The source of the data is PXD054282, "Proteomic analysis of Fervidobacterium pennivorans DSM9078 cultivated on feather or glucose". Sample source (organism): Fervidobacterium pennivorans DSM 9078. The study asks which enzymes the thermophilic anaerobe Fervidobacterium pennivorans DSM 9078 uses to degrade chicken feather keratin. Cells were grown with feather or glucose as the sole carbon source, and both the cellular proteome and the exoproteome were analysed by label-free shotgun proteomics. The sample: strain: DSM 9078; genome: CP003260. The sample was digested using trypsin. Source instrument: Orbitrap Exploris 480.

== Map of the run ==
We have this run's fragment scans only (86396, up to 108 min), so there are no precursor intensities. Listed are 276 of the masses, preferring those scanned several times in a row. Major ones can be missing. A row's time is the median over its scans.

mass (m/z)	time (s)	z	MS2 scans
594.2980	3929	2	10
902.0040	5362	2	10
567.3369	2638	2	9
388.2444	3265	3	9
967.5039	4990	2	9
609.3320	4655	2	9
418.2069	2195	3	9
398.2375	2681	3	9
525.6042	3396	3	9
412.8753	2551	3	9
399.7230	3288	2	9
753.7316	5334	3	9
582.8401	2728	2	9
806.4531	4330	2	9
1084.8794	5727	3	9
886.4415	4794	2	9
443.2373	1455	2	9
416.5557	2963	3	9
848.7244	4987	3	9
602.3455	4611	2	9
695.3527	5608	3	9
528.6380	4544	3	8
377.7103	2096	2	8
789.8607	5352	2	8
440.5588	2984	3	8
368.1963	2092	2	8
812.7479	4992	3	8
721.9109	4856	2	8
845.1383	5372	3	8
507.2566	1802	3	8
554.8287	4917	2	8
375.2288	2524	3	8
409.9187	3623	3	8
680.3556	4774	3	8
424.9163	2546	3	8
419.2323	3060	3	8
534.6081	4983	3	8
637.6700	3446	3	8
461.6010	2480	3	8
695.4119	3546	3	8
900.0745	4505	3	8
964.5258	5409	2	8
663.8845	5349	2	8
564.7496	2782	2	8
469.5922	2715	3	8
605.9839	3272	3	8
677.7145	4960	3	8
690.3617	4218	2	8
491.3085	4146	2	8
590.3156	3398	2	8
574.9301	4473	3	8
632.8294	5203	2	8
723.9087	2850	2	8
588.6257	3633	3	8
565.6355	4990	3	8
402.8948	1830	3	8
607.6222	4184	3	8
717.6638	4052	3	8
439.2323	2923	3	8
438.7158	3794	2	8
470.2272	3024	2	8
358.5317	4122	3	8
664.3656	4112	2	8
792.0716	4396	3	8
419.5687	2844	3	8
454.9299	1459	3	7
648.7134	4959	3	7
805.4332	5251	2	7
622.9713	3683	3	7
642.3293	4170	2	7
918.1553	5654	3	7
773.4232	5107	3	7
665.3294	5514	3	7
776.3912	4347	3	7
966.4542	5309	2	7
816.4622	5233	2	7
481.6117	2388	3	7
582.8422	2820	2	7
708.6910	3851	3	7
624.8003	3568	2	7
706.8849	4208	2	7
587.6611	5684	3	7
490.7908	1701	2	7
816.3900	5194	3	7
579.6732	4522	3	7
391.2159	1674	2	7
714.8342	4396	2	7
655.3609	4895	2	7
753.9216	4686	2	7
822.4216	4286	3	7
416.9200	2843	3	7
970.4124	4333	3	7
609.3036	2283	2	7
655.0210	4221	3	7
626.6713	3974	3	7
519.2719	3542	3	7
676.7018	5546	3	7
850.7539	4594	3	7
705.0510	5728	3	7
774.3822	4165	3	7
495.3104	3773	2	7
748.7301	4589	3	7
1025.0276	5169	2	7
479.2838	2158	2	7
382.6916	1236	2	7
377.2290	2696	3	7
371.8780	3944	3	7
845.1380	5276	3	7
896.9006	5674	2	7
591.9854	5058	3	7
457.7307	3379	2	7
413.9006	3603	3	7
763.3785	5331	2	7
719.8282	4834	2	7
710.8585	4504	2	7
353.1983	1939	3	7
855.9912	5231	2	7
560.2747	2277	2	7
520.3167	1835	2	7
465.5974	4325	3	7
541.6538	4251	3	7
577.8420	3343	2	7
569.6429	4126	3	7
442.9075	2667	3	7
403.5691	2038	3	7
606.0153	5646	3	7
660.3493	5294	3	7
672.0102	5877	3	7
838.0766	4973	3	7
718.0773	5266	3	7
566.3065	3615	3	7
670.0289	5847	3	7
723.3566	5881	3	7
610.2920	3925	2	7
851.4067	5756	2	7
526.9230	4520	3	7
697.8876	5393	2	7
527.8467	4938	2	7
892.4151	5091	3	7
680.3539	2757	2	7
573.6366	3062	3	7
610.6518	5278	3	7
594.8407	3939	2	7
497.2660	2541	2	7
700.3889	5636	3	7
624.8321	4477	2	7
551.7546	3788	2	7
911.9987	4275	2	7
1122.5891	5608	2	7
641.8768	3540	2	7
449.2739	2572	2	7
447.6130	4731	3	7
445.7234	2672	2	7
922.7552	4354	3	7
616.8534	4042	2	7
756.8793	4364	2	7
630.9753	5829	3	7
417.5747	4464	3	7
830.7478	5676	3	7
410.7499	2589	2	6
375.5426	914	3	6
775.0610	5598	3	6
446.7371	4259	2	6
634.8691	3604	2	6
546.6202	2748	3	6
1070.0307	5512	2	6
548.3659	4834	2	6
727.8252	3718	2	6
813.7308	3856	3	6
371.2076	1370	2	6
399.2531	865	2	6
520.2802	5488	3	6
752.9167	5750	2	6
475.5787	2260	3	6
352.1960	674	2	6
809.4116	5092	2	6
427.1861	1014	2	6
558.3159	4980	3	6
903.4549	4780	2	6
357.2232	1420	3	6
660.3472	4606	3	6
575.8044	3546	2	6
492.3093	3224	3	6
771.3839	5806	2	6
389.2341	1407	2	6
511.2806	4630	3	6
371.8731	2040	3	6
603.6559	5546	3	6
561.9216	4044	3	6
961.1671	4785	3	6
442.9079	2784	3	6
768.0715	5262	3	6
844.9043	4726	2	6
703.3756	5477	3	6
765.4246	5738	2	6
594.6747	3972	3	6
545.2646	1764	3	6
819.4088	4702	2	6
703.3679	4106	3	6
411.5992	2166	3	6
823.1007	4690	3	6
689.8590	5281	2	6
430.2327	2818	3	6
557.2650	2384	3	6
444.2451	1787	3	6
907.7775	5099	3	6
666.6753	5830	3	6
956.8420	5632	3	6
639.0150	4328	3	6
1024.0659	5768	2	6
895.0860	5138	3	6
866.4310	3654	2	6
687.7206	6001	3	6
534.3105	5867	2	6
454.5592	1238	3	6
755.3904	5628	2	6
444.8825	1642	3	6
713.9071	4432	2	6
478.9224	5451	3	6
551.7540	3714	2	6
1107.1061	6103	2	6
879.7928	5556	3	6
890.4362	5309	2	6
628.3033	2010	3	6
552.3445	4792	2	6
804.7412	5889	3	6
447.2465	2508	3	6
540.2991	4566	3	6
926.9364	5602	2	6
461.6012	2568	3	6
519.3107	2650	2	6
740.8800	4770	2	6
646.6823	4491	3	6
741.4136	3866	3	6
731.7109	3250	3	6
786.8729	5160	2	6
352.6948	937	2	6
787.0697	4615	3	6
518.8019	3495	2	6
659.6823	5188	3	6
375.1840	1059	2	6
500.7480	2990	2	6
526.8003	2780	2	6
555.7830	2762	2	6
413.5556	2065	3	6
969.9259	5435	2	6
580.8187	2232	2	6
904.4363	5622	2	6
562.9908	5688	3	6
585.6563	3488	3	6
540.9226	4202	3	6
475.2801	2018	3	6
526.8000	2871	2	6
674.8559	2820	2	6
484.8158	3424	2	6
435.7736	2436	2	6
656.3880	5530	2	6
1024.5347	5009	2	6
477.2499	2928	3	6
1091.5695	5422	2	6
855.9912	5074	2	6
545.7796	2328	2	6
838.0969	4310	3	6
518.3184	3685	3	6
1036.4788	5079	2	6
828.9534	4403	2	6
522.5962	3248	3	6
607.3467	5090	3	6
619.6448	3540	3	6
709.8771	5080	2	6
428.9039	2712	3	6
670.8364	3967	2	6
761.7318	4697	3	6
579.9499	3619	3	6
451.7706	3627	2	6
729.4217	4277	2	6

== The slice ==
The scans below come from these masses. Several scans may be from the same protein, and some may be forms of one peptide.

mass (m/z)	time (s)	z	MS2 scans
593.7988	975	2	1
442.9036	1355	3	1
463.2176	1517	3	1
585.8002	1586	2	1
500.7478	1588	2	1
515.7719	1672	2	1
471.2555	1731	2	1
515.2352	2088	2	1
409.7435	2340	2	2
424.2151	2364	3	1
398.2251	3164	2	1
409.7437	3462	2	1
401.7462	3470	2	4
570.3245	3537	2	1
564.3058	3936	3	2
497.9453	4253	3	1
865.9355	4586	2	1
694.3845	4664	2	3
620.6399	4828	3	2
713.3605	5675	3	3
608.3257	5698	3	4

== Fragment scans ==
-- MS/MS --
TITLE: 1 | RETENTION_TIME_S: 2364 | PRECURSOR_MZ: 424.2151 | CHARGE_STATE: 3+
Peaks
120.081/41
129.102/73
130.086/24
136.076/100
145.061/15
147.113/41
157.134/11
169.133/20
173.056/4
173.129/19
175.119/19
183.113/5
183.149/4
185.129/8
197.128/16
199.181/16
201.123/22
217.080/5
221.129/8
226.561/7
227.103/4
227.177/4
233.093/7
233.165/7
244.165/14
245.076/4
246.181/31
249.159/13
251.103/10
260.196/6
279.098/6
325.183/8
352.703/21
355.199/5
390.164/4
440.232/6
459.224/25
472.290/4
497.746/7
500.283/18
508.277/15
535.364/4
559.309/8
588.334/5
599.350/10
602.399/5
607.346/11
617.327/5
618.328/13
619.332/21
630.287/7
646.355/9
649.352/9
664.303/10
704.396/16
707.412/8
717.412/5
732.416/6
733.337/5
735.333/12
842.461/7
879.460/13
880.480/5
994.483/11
Best hit: IYDGDGDKFLK [secure, 99%]
Fragment assignments:
147.11: y1
260.20: y2
535.36: y4
707.41: y6
879.46: y8
440.23: y8(2+)
994.48: y9
497.75: y9(2+)
129.10: y1-18
130.09: y1-17
249.16: a2
120.08: Imm-F
136.08: Imm-Y

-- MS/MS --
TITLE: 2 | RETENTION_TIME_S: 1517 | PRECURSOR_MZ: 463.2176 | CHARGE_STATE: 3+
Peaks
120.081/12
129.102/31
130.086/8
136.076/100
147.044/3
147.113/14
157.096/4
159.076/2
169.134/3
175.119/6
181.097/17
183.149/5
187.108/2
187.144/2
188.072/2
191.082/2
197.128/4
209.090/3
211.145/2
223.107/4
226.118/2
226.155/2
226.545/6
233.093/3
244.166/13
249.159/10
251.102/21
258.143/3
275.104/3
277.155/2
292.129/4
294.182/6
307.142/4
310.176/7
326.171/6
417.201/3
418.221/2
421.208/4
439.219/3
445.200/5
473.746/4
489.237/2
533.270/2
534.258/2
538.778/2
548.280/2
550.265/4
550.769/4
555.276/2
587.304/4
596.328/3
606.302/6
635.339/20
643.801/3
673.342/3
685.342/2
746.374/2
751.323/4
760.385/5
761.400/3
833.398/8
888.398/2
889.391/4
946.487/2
Best hit: DYYLGNKEEEK [favoured, 70%]
Fragment assignments:
147.11: y1
833.40: y7
417.20: y7(2+)
946.49: y8
473.75: y8(2+)
555.28: y9(2+)
129.10: y1-18
130.09: y1-17
258.14: y2-18
251.10: a2
136.08: Imm-Y

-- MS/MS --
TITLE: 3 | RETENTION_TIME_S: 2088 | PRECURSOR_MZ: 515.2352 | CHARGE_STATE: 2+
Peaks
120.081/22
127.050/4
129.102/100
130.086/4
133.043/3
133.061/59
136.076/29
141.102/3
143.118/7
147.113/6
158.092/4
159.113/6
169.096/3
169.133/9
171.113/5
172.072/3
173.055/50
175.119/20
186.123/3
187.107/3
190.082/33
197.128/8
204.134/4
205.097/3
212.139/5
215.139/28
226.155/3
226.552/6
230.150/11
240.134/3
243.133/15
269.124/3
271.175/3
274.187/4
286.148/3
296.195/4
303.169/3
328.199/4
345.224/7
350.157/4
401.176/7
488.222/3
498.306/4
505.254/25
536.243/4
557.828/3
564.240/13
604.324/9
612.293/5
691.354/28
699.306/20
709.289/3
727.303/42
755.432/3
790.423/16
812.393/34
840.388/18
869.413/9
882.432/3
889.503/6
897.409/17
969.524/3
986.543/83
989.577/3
Best hit: ERDYYLGN [secure, 99%]
Fragment assignments:
133.06: y1
190.08: y2
303.17: y3
286.15: b2
401.18: b3
564.24: b4
727.30: b5
840.39: b6
897.41: b7
172.07: y2-18
173.06: y2-17
269.12: b2-17
709.29: b5-18
536.24: a4
699.31: a5
812.39: a6
869.41: a7
136.08: Imm-Y

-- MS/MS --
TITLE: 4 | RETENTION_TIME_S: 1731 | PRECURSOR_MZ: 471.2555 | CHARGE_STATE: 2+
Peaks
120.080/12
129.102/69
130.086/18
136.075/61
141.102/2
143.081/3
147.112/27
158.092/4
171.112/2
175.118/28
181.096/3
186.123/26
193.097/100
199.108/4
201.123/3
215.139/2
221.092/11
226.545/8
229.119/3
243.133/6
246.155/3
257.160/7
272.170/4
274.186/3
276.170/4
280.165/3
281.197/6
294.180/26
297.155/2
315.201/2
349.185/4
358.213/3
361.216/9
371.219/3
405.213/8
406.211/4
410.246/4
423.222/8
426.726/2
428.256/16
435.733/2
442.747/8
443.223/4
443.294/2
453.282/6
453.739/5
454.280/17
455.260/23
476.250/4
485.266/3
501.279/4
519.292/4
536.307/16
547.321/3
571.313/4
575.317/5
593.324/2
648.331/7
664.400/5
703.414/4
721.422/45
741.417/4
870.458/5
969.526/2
Best hit: GYGKIEFK [probable, 90%]
Fragment assignments:
147.11: y1
294.18: y2
423.22: y3
536.31: y4
664.40: y5
721.42: y6
361.22: y6(2+)
442.75: y7(2+)
221.09: b2
406.21: b4
519.29: b5
648.33: b6
129.10: y1-18
130.09: y1-17
276.17: y2-18
405.21: y3-18
703.41: y6-18
501.28: b5-18
193.10: a2
186.12: int(GK)
215.14: int(IE-28)
243.13: int(IE)
349.19: int(YGK)
120.08: Imm-F
136.08: Imm-Y

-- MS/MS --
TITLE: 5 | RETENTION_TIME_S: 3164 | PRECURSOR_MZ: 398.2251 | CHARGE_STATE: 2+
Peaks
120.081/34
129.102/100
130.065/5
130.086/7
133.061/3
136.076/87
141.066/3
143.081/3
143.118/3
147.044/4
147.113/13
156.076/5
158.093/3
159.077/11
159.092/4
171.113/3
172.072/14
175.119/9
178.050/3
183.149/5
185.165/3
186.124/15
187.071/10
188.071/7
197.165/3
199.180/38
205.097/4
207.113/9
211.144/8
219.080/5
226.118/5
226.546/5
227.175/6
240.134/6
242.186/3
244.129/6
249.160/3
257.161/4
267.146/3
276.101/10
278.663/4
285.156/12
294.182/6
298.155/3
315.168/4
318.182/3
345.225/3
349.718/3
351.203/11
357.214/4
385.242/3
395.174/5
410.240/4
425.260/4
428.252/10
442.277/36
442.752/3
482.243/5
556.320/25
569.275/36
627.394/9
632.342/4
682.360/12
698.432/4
Best hit: LISMGFK [secure, 99%]
Fragment assignments:
147.11: y1
294.18: y2
351.20: y3
482.24: y4
569.28: y5
682.36: y6
227.18: b2
129.10: y1-18
130.09: y1-17
199.18: a2
276.10: int(SMG)
120.08: Imm-F

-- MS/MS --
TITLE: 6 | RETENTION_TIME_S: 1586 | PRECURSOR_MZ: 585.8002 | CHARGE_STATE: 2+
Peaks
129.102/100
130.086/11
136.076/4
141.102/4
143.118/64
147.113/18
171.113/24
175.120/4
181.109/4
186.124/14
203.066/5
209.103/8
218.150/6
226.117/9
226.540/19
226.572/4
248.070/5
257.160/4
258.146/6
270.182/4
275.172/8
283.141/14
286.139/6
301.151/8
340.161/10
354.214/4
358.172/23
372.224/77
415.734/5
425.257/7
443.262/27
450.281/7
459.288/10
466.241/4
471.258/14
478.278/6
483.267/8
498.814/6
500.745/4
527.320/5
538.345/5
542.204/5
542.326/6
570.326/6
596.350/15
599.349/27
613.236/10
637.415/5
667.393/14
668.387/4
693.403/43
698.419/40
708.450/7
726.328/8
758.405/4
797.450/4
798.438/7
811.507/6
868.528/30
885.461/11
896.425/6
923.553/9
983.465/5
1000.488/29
Best hit: AVDSMAHALQK [secure, 99%]
Fragment assignments:
147.11: y1
275.17: y2
459.29: y4
596.35: y5
667.39: y6
798.44: y7
885.46: y8
1000.49: y9
500.75: y9(2+)
171.11: b2
286.14: b3
896.43: b9
129.10: y1-18
130.09: y1-17
257.16: y2-18
983.47: y9-17
143.12: a2
258.15: a3
Probably co-isolated: IGVAHPLPPNR [z=2] - y1 175.12, b3 270.18, b5 478.28, y4 483.27, y6 693.40

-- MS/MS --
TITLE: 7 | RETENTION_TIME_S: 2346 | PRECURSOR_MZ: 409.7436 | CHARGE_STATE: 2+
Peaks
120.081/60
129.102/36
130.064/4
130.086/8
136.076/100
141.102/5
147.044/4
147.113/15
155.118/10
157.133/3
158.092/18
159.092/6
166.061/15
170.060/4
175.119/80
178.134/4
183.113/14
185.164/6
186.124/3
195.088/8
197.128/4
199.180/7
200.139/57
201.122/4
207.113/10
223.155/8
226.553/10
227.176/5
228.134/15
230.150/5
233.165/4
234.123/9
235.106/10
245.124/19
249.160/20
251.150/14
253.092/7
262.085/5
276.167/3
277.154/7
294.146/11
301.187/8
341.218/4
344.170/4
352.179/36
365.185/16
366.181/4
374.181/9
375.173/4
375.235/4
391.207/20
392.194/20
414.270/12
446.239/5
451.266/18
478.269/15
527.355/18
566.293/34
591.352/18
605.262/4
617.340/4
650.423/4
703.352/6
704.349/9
Best hit: NLLLAM(ox)K [secure, 99%]
Fragment assignments:
147.11: y1
294.15: y2
365.19: y3
478.27: y4
591.35: y5
228.13: b2
341.22: b3
129.10: y1-18
130.09: y1-17
230.15: y2-64
301.19: y3-64
414.27: y4-64
527.36: y5-64
200.14: a2

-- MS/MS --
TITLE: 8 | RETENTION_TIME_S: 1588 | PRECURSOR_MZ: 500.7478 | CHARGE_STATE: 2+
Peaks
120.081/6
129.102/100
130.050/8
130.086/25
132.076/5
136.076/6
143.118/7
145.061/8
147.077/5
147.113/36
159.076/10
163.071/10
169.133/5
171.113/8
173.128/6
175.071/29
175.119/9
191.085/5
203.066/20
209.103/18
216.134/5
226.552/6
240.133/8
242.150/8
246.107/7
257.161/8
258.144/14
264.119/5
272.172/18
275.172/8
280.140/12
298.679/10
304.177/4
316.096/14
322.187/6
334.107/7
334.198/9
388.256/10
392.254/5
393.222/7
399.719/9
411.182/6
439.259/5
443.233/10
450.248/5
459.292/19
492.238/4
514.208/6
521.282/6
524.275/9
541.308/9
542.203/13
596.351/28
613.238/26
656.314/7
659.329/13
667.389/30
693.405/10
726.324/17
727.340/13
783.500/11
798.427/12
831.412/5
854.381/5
Compared with scan 6, this peptide measures about 170.10 Da lighter. The peaks in common include that scan's y1, y2, y4, y5, y6 and y7. Moved by the same mass: scan 6's b9 to 726.32 (b7 here).
Best hit: DSMAHALQK [secure, 99%]
Fragment assignments:
147.11: y1
275.17: y2
388.26: y3
459.29: y4
596.35: y5
298.68: y5(2+)
667.39: y6
334.20: y6(2+)
798.43: y7
399.72: y7(2+)
443.23: y8(2+)
203.07: b2
334.11: b3
542.20: b5
613.24: b6
726.32: b7
854.38: b8
129.10: y1-18
130.09: y1-17
257.16: y2-18
258.14: y2-17
316.10: b3-18
175.07: a2
514.21: a5
492.24: p-17(2+)
209.10: int(AH)
242.15: int(LQ)
280.14: int(AHA)
322.19: int(HAL)
393.22: int(AHAL)
411.18: int(MAHA)
450.25: int(HALQ)

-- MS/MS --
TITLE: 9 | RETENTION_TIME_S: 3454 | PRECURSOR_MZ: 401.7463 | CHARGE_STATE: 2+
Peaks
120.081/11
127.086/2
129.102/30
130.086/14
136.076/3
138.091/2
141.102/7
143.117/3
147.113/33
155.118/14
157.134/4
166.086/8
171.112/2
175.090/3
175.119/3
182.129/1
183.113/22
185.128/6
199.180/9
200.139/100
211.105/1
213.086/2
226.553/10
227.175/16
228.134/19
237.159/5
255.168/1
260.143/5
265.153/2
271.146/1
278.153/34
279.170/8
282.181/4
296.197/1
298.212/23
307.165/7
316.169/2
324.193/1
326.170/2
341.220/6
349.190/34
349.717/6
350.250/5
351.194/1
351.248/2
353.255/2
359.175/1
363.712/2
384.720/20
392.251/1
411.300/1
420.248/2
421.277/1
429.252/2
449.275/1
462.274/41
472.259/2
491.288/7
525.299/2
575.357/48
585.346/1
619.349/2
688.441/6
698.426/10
Compared with scan 7, the neutral mass is about 15.99 Da lighter. The peaks in common include that scan's b2, b3 and y1. Moved by the same mass: scan 7's y2 to 278.15, y3 to 349.19, y4 to 462.27, y5 to 575.36.
Best hit: NLLLAMK [secure, 99%]
Fragment assignments:
147.11: y1
278.15: y2
349.19: y3
462.27: y4
575.36: y5
688.44: y6
228.13: b2
341.22: b3
129.10: y1-18
130.09: y1-17
260.14: y2-18
211.11: b2-17
324.19: b3-17
200.14: a2
157.13: int(LA-28)
185.13: int(LA)
199.18: int(LL-28)
227.18: int(LL)
298.21: int(LLA)
316.17: int(LAM)
429.25: int(LLAM)

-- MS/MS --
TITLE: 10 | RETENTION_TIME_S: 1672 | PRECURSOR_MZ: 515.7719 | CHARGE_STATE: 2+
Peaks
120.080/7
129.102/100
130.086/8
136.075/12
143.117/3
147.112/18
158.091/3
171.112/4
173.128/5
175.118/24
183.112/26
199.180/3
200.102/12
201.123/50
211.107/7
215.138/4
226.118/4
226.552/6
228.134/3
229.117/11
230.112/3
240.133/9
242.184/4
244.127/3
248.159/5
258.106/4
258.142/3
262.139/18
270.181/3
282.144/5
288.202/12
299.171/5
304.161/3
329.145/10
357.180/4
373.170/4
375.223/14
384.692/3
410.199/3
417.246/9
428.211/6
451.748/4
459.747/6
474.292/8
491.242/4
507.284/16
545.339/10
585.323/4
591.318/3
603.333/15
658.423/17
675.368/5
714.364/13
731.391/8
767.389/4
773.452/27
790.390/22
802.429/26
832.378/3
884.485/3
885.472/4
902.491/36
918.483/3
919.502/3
Best hit: EVAQEVIDK [secure, 99%]
Fragment assignments:
147.11: y1
262.14: y2
375.22: y3
474.29: y4
603.33: y5
731.39: y6
802.43: y7
229.12: b2
428.21: b4
129.10: y1-18
130.09: y1-17
244.13: y2-18
585.32: y5-18
714.36: y6-17
211.11: b2-18
282.14: b3-18
410.20: b4-18
201.12: a2
299.17: int(VAQ)
329.15: int(AQE)

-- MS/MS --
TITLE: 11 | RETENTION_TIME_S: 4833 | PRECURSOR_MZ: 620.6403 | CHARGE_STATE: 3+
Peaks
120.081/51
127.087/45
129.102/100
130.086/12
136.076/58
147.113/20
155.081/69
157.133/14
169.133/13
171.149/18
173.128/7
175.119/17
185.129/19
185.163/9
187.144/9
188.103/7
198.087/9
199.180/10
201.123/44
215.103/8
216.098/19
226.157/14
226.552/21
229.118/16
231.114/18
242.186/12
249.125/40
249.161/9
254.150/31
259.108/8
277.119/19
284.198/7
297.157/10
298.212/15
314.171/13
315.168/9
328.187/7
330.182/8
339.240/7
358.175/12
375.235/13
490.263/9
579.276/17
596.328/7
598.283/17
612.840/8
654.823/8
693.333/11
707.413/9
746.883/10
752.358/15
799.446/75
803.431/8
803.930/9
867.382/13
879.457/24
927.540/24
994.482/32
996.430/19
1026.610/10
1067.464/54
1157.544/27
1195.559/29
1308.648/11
Compared with scan 1, this peptide measures about 589.28 Da heavier. The peaks in common include that scan's y1, y6, y8 and y9.
Best hit: EFVVDIYDGDGDKFLK [probable, 90%]
Fragment assignments:
147.11: y1
707.41: y6
879.46: y8
994.48: y9
1157.54: y10
579.28: y10(2+)
693.33: y12(2+)
277.12: b2
129.10: y1-18
130.09: y1-17
242.19: y2-18
259.11: b2-18
358.18: b3-18
249.13: a2
314.17: int(VVD)
328.19: int(VDI)
120.08: Imm-F
136.08: Imm-Y

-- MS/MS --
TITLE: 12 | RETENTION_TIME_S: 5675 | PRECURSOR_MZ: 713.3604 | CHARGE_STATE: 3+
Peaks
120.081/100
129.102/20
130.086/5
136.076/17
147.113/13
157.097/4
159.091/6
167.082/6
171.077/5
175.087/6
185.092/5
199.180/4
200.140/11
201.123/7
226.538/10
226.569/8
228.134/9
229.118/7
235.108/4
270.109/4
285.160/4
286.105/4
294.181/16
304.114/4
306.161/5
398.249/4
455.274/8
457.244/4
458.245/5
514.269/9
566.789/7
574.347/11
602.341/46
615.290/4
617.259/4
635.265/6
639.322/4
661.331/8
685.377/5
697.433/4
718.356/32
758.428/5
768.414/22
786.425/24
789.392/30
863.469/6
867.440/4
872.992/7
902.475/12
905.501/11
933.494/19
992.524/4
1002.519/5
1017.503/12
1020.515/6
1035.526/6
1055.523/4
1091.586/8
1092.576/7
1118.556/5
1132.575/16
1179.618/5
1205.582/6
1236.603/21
Best hit: RLQGFPSFSTDLAGFGYFK [secure, 99%]
Fragment assignments:
147.11: y1
294.18: y2
457.24: y3
514.27: y4
661.33: y5
718.36: y6
789.39: y7
902.48: y8
1017.50: y9
1118.56: y10
1205.58: y11
398.25: b3
455.27: b4
602.34: b5
786.43: b7
933.49: b8
1236.60: b11
129.10: y1-18
130.09: y1-17
768.41: b7-18
458.25: b8-18(2+)
1002.52: b9-18
574.35: a5
758.43: a7
905.50: a8
157.10: int(PS-28)
167.08: int(PS-18)
185.09: int(PS)
201.12: int(DL-28)
229.12: int(DL)
235.11: int(SF)
286.11: int(STD-18)
304.11: int(STD)
635.27: int(PSFSTD)
120.08: Imm-F
136.08: Imm-Y

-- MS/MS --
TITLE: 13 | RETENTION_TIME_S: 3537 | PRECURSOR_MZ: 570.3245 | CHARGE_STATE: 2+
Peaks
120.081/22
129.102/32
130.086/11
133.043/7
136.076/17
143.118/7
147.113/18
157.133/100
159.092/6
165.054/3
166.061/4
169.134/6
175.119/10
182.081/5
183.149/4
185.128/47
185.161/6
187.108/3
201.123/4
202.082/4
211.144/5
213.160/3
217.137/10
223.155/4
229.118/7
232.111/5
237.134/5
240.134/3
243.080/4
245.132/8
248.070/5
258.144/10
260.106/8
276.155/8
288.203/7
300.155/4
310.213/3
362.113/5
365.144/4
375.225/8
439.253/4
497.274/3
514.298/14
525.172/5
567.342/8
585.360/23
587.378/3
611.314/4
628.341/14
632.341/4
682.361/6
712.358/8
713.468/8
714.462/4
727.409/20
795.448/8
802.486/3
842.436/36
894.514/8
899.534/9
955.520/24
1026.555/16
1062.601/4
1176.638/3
Best hit: IAIDVNPEIR [secure, 99%]
Fragment assignments:
175.12: y1
288.20: y2
514.30: y4
628.34: y5
727.41: y6
842.44: y7
955.52: y8
1026.56: y9
185.13: b2
497.27: y4-17
611.31: y5-17
157.13: a2
201.12: int(ID-28)
229.12: int(ID)
300.16: int(AID)

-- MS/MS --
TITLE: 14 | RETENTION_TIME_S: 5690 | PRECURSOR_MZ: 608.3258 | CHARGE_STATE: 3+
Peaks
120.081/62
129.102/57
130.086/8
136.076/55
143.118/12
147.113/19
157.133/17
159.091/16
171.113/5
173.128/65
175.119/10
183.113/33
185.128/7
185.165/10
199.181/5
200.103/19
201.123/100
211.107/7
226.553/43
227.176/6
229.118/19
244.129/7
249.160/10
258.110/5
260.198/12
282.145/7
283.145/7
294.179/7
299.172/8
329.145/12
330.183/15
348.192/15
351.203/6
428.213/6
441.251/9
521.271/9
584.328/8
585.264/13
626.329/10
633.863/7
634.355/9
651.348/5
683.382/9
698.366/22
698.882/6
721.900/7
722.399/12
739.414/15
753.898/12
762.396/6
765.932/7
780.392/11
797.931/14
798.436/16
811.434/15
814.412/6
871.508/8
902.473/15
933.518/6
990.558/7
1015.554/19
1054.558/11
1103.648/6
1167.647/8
Against scan 10, the neutral mass is about 792.43 Da heavier. Shared peaks include that scan's b2, b4 and y1. Shifted by that mass: that scan's y2 to 1054.56 (y9 here), y3 to 1167.65 (y10 here).
Best hit: EVAQEVIDKLISM(ox)GFK [secure, 99%]
Fragment assignments:
147.11: y1
294.18: y2
351.20: y3
585.26: y5
698.37: y6
811.43: y7
1054.56: y9
1167.65: y10
584.33: y10(2+)
633.86: y11(2+)
762.40: y13(2+)
797.93: y14(2+)
229.12: b2
428.21: b4
129.10: y1-18
130.09: y1-17
521.27: y5-64
634.36: y6-64
990.56: y9-64
1103.65: y10-64
753.90: y13-17(2+)
765.93: y14-64(2+)
211.11: b2-18
282.15: b3-18
201.12: a2
299.17: int(VAQ)
329.15: int(AQE)
120.08: Imm-F
798.44: y14(2+) M+1
Probably co-isolated: TVLYIANFFK [z=2] - y3 441.25, y5 626.33, y6 739.41, y7 902.47

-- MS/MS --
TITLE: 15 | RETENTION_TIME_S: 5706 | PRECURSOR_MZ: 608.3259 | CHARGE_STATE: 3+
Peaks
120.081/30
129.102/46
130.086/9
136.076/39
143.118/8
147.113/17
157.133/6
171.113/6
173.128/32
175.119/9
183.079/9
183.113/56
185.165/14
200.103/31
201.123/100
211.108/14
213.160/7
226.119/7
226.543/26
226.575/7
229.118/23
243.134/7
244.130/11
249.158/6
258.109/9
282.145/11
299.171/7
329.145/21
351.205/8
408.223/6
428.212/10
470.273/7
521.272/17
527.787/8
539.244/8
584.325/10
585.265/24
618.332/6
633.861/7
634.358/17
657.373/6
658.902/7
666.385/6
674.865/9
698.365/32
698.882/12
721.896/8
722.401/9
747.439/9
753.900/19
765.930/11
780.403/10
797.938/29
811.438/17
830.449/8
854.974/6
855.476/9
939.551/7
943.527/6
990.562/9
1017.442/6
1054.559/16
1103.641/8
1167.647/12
The same precursor as scan 14 and at about the same time. Recurring here: scan 14's y5, y6, y7, y9, y10, y10(2+), y11(2+) and y14(2+).
Best hit: EVAQEVIDKLISM(ox)GFK [secure, 99%]
Fragment assignments:
147.11: y1
351.21: y3
585.27: y5
698.37: y6
811.44: y7
939.55: y8
470.27: y8(2+)
1054.56: y9
527.79: y9(2+)
1167.65: y10
584.33: y10(2+)
633.86: y11(2+)
797.94: y14(2+)
229.12: b2
428.21: b4
129.10: y1-18
130.09: y1-17
521.27: y5-64
634.36: y6-64
747.44: y7-64
990.56: y9-64
1103.64: y10-64
753.90: y13-17(2+)
765.93: y14-64(2+)
211.11: b2-18
282.15: b3-18
539.24: b5-18
201.12: a2
143.12: int(VA-28)
171.11: int(VA)
185.17: int(VI-28)
200.10: int(AQ)
213.16: int(VI)
244.13: int(DK)
258.11: int(QE)
299.17: int(VAQ)
329.15: int(AQE)
120.08: Imm-F

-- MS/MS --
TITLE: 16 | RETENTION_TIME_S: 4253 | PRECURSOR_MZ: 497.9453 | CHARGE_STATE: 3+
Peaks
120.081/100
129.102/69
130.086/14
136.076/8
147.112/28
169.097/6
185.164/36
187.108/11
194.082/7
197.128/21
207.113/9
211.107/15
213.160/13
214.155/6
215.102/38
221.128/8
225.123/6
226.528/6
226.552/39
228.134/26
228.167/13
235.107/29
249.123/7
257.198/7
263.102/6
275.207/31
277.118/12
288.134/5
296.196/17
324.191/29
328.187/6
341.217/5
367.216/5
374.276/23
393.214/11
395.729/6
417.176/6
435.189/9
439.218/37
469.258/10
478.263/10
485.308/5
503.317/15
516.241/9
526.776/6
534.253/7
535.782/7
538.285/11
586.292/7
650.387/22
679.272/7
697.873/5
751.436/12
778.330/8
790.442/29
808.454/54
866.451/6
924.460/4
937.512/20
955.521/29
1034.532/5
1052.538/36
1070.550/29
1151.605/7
Best hit: not identified

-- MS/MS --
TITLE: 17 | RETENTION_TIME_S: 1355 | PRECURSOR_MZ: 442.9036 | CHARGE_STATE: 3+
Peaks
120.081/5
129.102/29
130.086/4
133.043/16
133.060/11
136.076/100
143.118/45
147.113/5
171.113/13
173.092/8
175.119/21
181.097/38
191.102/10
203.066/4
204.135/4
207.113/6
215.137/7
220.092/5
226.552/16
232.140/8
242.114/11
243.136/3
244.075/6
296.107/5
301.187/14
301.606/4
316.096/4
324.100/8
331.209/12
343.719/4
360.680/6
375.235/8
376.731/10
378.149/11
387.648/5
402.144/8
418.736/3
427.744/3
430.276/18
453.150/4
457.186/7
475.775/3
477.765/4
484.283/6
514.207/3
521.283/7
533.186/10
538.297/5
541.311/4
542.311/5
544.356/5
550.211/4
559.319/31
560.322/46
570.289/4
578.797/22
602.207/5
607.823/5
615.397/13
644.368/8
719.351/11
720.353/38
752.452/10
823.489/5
Compared with scan 6, the neutral mass is about 156.10 Da heavier. Shared peaks include scan 6's b2. Moved by the same mass, divided by the ion's charge: scan 6's y4 to 615.40 (y5 here), y5 to 752.45 (y6 here), y6 to 823.49 (y7 here), y9(2+) to 578.80 (y10(2+) here).
Best hit: AVDSMAHALQKR [secure, 99%]
Fragment assignments:
175.12: y1
544.36: y4
615.40: y5
752.45: y6
376.73: y6(2+)
823.49: y7
477.77: y8(2+)
521.28: y9(2+)
578.80: y10(2+)
171.11: b2
570.29: y10-17(2+)
143.12: a2
Probably co-isolated: YC(cam)EVVGR [z=2] - y2 232.14, b2 324.10, y3 331.21, y4 430.28, y5 559.32, y6 719.35

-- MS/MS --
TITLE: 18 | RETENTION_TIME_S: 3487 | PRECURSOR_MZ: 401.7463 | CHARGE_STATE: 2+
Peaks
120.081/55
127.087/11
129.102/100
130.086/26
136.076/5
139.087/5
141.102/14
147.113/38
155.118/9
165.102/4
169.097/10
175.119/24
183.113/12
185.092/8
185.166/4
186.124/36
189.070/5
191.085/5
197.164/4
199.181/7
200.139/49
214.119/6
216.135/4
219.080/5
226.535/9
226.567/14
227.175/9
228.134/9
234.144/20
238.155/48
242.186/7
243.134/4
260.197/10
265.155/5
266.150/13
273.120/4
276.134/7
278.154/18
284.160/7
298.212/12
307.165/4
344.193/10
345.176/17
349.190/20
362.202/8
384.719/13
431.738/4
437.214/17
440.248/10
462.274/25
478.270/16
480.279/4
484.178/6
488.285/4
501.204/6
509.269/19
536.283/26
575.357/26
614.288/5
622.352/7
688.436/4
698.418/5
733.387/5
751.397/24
The same precursor as scan 9. Recurring here: that scan's b2, y1, y2, y3, y4, y5 and y6.
Best hit: NLLLAMK [secure, 99%]
Fragment assignments:
147.11: y1
278.15: y2
349.19: y3
462.27: y4
575.36: y5
688.44: y6
228.13: b2
129.10: y1-18
130.09: y1-17
200.14: a2
298.21: int(LLA)
Probably co-isolated: NVLKELFQSK [z=3] - b2 214.12, y2 234.14, y3 362.20, y4 509.27, y5 622.35, y6 751.40

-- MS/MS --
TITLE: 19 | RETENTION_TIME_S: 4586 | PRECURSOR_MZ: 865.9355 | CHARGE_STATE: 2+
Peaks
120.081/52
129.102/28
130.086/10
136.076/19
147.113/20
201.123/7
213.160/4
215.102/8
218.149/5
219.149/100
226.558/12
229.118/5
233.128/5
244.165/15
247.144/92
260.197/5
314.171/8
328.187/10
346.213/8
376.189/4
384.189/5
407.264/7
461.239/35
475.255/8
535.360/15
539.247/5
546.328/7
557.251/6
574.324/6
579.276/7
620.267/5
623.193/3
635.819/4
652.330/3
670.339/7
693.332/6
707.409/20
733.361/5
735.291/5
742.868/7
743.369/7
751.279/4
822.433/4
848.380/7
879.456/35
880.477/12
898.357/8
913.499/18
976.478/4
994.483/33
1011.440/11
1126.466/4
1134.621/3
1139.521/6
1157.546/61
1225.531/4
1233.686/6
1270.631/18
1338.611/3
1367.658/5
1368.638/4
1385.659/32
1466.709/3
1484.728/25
Relative to scan 11, the neutral mass is about 129.04 Da lighter. The peaks in common include that scan's y1, y6, y8, y9, y10, y10(2+) and y12(2+).
Best hit: FVVDIYDGDGDKFLK [secure, 99%]
Fragment assignments:
147.11: y1
260.20: y2
407.26: y3
535.36: y4
707.41: y6
822.43: y7
879.46: y8
994.48: y9
1157.55: y10
579.28: y10(2+)
1270.63: y11
635.82: y11(2+)
1385.66: y12
693.33: y12(2+)
1484.73: y13
742.87: y13(2+)
247.14: b2
346.21: b3
461.24: b4
574.32: b5
129.10: y1-18
130.09: y1-17
976.48: y9-18
1367.66: y12-18
1368.64: y12-17
1466.71: y13-18
219.15: a2
546.33: a5
201.12: int(DI-28)
215.10: int(VD)
229.12: int(DI)
314.17: int(VVD)
328.19: int(VDI)
120.08: Imm-F
136.08: Imm-Y
743.37: y13(2+) M+1

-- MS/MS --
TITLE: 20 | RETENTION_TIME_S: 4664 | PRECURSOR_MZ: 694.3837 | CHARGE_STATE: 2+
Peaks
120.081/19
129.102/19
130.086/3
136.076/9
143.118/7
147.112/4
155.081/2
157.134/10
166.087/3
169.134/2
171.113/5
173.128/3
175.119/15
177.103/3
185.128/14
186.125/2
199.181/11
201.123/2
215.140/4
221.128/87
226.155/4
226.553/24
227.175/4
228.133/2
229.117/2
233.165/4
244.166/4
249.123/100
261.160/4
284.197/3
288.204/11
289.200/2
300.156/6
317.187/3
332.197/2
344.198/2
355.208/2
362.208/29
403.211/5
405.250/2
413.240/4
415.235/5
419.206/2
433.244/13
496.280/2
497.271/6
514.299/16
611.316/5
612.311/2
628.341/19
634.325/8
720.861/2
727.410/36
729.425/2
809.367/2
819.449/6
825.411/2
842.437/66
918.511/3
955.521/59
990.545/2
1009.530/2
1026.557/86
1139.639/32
Relative to scan 13, the neutral mass is about 248.12 Da heavier. Shared peaks include scan 13's y1, y2, y4, y5, y6, y7, y8 and y9. Moved by the same mass: that scan's b2 to 433.24 (b4 here).
Best hit: TFIAIDVNPEIR [secure, 99%]
Fragment assignments:
175.12: y1
288.20: y2
514.30: y4
628.34: y5
727.41: y6
842.44: y7
955.52: y8
1026.56: y9
1139.64: y10
249.12: b2
362.21: b3
433.24: b4
497.27: y4-17
611.32: y5-17
825.41: y7-17
1009.53: y9-17
344.20: b3-18
415.24: b4-18
221.13: a2
405.25: a4
157.13: int(IA-28)
185.13: int(IA)
201.12: int(ID-28)
229.12: int(ID)
233.17: int(FI-28)
261.16: int(FI)
300.16: int(AID)
332.20: int(FIA)
413.24: int(IAID)
120.08: Imm-F

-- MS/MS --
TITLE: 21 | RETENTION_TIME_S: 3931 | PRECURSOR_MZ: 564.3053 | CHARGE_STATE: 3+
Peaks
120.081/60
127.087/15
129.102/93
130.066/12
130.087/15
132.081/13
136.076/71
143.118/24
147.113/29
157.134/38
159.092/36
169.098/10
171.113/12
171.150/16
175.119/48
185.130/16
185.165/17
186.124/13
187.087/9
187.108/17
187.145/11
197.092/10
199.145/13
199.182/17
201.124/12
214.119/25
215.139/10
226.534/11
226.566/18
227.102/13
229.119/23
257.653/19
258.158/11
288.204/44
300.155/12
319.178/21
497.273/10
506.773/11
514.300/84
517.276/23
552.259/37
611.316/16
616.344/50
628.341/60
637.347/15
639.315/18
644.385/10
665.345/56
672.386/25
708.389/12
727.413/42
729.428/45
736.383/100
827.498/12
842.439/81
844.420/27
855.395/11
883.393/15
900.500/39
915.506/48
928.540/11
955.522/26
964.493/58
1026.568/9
Compared with scan 20, the neutral mass is about 303.14 Da heavier. The peaks in common include scan 20's y1, y2, y4, y5, y6, y7, y8 and y9. Shifted by that mass: that scan's b2 to 552.26 (b4 here), b3 to 665.35 (b5 here), b4 to 736.38 (b6 here).
Best hit: M(ox)RTFIAIDVNPEIR [secure, 99%]
Fragment assignments:
175.12: y1
288.20: y2
514.30: y4
257.65: y4(2+)
628.34: y5
727.41: y6
842.44: y7
955.52: y8
1026.57: y9
552.26: b4
665.35: b5
736.38: b6
964.49: b8
497.27: y4-17
611.32: y5-17
672.39: b6-64
900.50: b8-64
637.35: a5
708.39: a6
157.13: int(IA-28)
185.13: int(IA)
186.12: int(VN-28)
201.12: int(ID-28)
214.12: int(VN)
227.10: int(PE)
229.12: int(ID)
258.16: int(RT)
300.16: int(AID)
120.08: Imm-F

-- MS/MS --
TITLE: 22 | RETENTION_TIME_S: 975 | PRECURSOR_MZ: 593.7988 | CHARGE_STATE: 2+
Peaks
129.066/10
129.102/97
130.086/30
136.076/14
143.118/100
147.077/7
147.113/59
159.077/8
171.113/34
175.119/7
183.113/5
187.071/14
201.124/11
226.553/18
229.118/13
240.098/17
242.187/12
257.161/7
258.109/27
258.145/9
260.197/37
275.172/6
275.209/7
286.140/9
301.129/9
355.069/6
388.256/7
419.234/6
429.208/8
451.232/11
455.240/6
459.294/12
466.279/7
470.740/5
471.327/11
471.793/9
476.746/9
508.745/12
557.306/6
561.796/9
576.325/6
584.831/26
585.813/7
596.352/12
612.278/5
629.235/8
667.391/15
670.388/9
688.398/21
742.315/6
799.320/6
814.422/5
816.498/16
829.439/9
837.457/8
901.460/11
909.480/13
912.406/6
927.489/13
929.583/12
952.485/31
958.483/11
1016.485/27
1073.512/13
Compared with scan 6, this peptide measures about 16.00 Da heavier. The peaks in common include that scan's b2, b3, y1, y2, y4, y5 and y6. Moved by the same mass, divided by the ion's charge: that scan's y7 to 814.42, y8 to 901.46, y9 to 1016.49, y9(2+) to 508.75.
Best hit: AVDSM(ox)AHALQK [secure, 99%]
Fragment assignments:
147.11: y1
275.17: y2
388.26: y3
459.29: y4
596.35: y5
667.39: y6
814.42: y7
901.46: y8
451.23: y8(2+)
1016.49: y9
508.75: y9(2+)
171.11: b2
286.14: b3
129.10: y1-18
130.09: y1-17
257.16: y2-18
837.46: y8-64
419.23: y8-64(2+)
952.49: y9-64
476.75: y9-64(2+)
143.12: a2
258.15: a3
561.80: p-64(2+)

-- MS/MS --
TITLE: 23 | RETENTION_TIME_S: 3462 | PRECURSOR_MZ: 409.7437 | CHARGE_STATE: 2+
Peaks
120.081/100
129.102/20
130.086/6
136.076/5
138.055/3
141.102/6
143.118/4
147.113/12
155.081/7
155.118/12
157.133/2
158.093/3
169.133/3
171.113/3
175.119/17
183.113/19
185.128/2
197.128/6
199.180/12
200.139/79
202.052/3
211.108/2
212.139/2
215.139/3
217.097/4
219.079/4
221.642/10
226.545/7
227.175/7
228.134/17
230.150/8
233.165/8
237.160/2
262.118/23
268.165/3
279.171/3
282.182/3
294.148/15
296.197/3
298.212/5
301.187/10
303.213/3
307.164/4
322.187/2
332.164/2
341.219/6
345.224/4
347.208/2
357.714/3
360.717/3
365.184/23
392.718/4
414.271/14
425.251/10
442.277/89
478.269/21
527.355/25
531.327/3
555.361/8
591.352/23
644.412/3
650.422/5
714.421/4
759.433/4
Same precursor as scan 7, but 19 min later. Recurring here: scan 7's b2, b3, y1, y2, y3, y4 and y5.
Best hit: NLLLAM(ox)K [secure, 99%]
Fragment assignments:
147.11: y1
294.15: y2
365.18: y3
478.27: y4
591.35: y5
228.13: b2
341.22: b3
129.10: y1-18
130.09: y1-17
230.15: y2-64
301.19: y3-64
414.27: y4-64
527.36: y5-64
211.11: b2-17
200.14: a2
332.16: int(LAM(ox))
Probably co-isolated: ILAGLDIVEKR [z=3] - y1 175.12, b2 227.18, b3 298.21, y2 303.21, y4 531.33, y5 644.41, y6 759.43

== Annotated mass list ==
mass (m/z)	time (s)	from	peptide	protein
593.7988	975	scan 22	AVDSM(ox)AHALQK	RNA 2',3'-cyclic phosphodiesterase (H9UDW5)
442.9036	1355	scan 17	AVDSMAHALQKR	RNA 2',3'-cyclic phosphodiesterase (H9UDW5)
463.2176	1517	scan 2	DYYLGNKEEEK (uncertain)	CRISPR system Cms endoribonuclease Csm3 (H9UDM6), if the peptide is right
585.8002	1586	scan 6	AVDSMAHALQK	RNA 2',3'-cyclic phosphodiesterase (H9UDW5)
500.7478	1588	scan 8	DSMAHALQK	RNA 2',3'-cyclic phosphodiesterase (H9UDW5)
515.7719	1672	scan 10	EVAQEVIDK	RNA 2',3'-cyclic phosphodiesterase (H9UDW5)
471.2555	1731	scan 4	GYGKIEFK	CRISPR system Cms endoribonuclease Csm3 (H9UDM6)
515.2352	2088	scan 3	ERDYYLGN	CRISPR system Cms endoribonuclease Csm3 (H9UDM6)
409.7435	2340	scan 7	NLLLAM(ox)K	CRISPR system Cms endoribonuclease Csm3 (H9UDM6)
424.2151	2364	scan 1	IYDGDGDKFLK	CRISPR system Cms endoribonuclease Csm3 (H9UDM6)
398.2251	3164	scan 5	LISMGFK	RNA 2',3'-cyclic phosphodiesterase (H9UDW5)
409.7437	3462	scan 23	NLLLAM(ox)K	CRISPR system Cms endoribonuclease Csm3 (H9UDM6)
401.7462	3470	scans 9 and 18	NLLLAMK	CRISPR system Cms endoribonuclease Csm3 (H9UDM6)
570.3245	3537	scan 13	IAIDVNPEIR	RNA 2',3'-cyclic phosphodiesterase (H9UDW5)
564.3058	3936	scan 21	M(ox)RTFIAIDVNPEIR	RNA 2',3'-cyclic phosphodiesterase (H9UDW5)
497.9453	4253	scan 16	unassigned	-
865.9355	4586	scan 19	FVVDIYDGDGDKFLK	CRISPR system Cms endoribonuclease Csm3 (H9UDM6)
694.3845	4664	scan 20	TFIAIDVNPEIR	RNA 2',3'-cyclic phosphodiesterase (H9UDW5)
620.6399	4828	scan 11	EFVVDIYDGDGDKFLK	CRISPR system Cms endoribonuclease Csm3 (H9UDM6)
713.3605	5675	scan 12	RLQGFPSFSTDLAGFGYFK	RNA 2',3'-cyclic phosphodiesterase (H9UDW5)
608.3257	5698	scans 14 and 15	EVAQEVIDKLISM(ox)GFK	RNA 2',3'-cyclic phosphodiesterase (H9UDW5)

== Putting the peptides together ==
- Scans 1, 3, 4, 7, 9, 11, 18, 19 and 23: 6 peptides of CRISPR system Cms endoribonuclease Csm3 (Ferpe_1552, H9UDM6). These scans cover residues 163-185, 199-206 and 214-221 of its 241 residues. Scan 2 may belong here too.
- Scans 5, 6, 8, 10, 12, 13, 14, 15, 17, 20, 21 and 22: 10 peptides of RNA 2',3'-cyclic phosphodiesterase (Ferpe_1650, H9UDW5). These scans cover residues 1-30 and 53-82 of its 190 residues.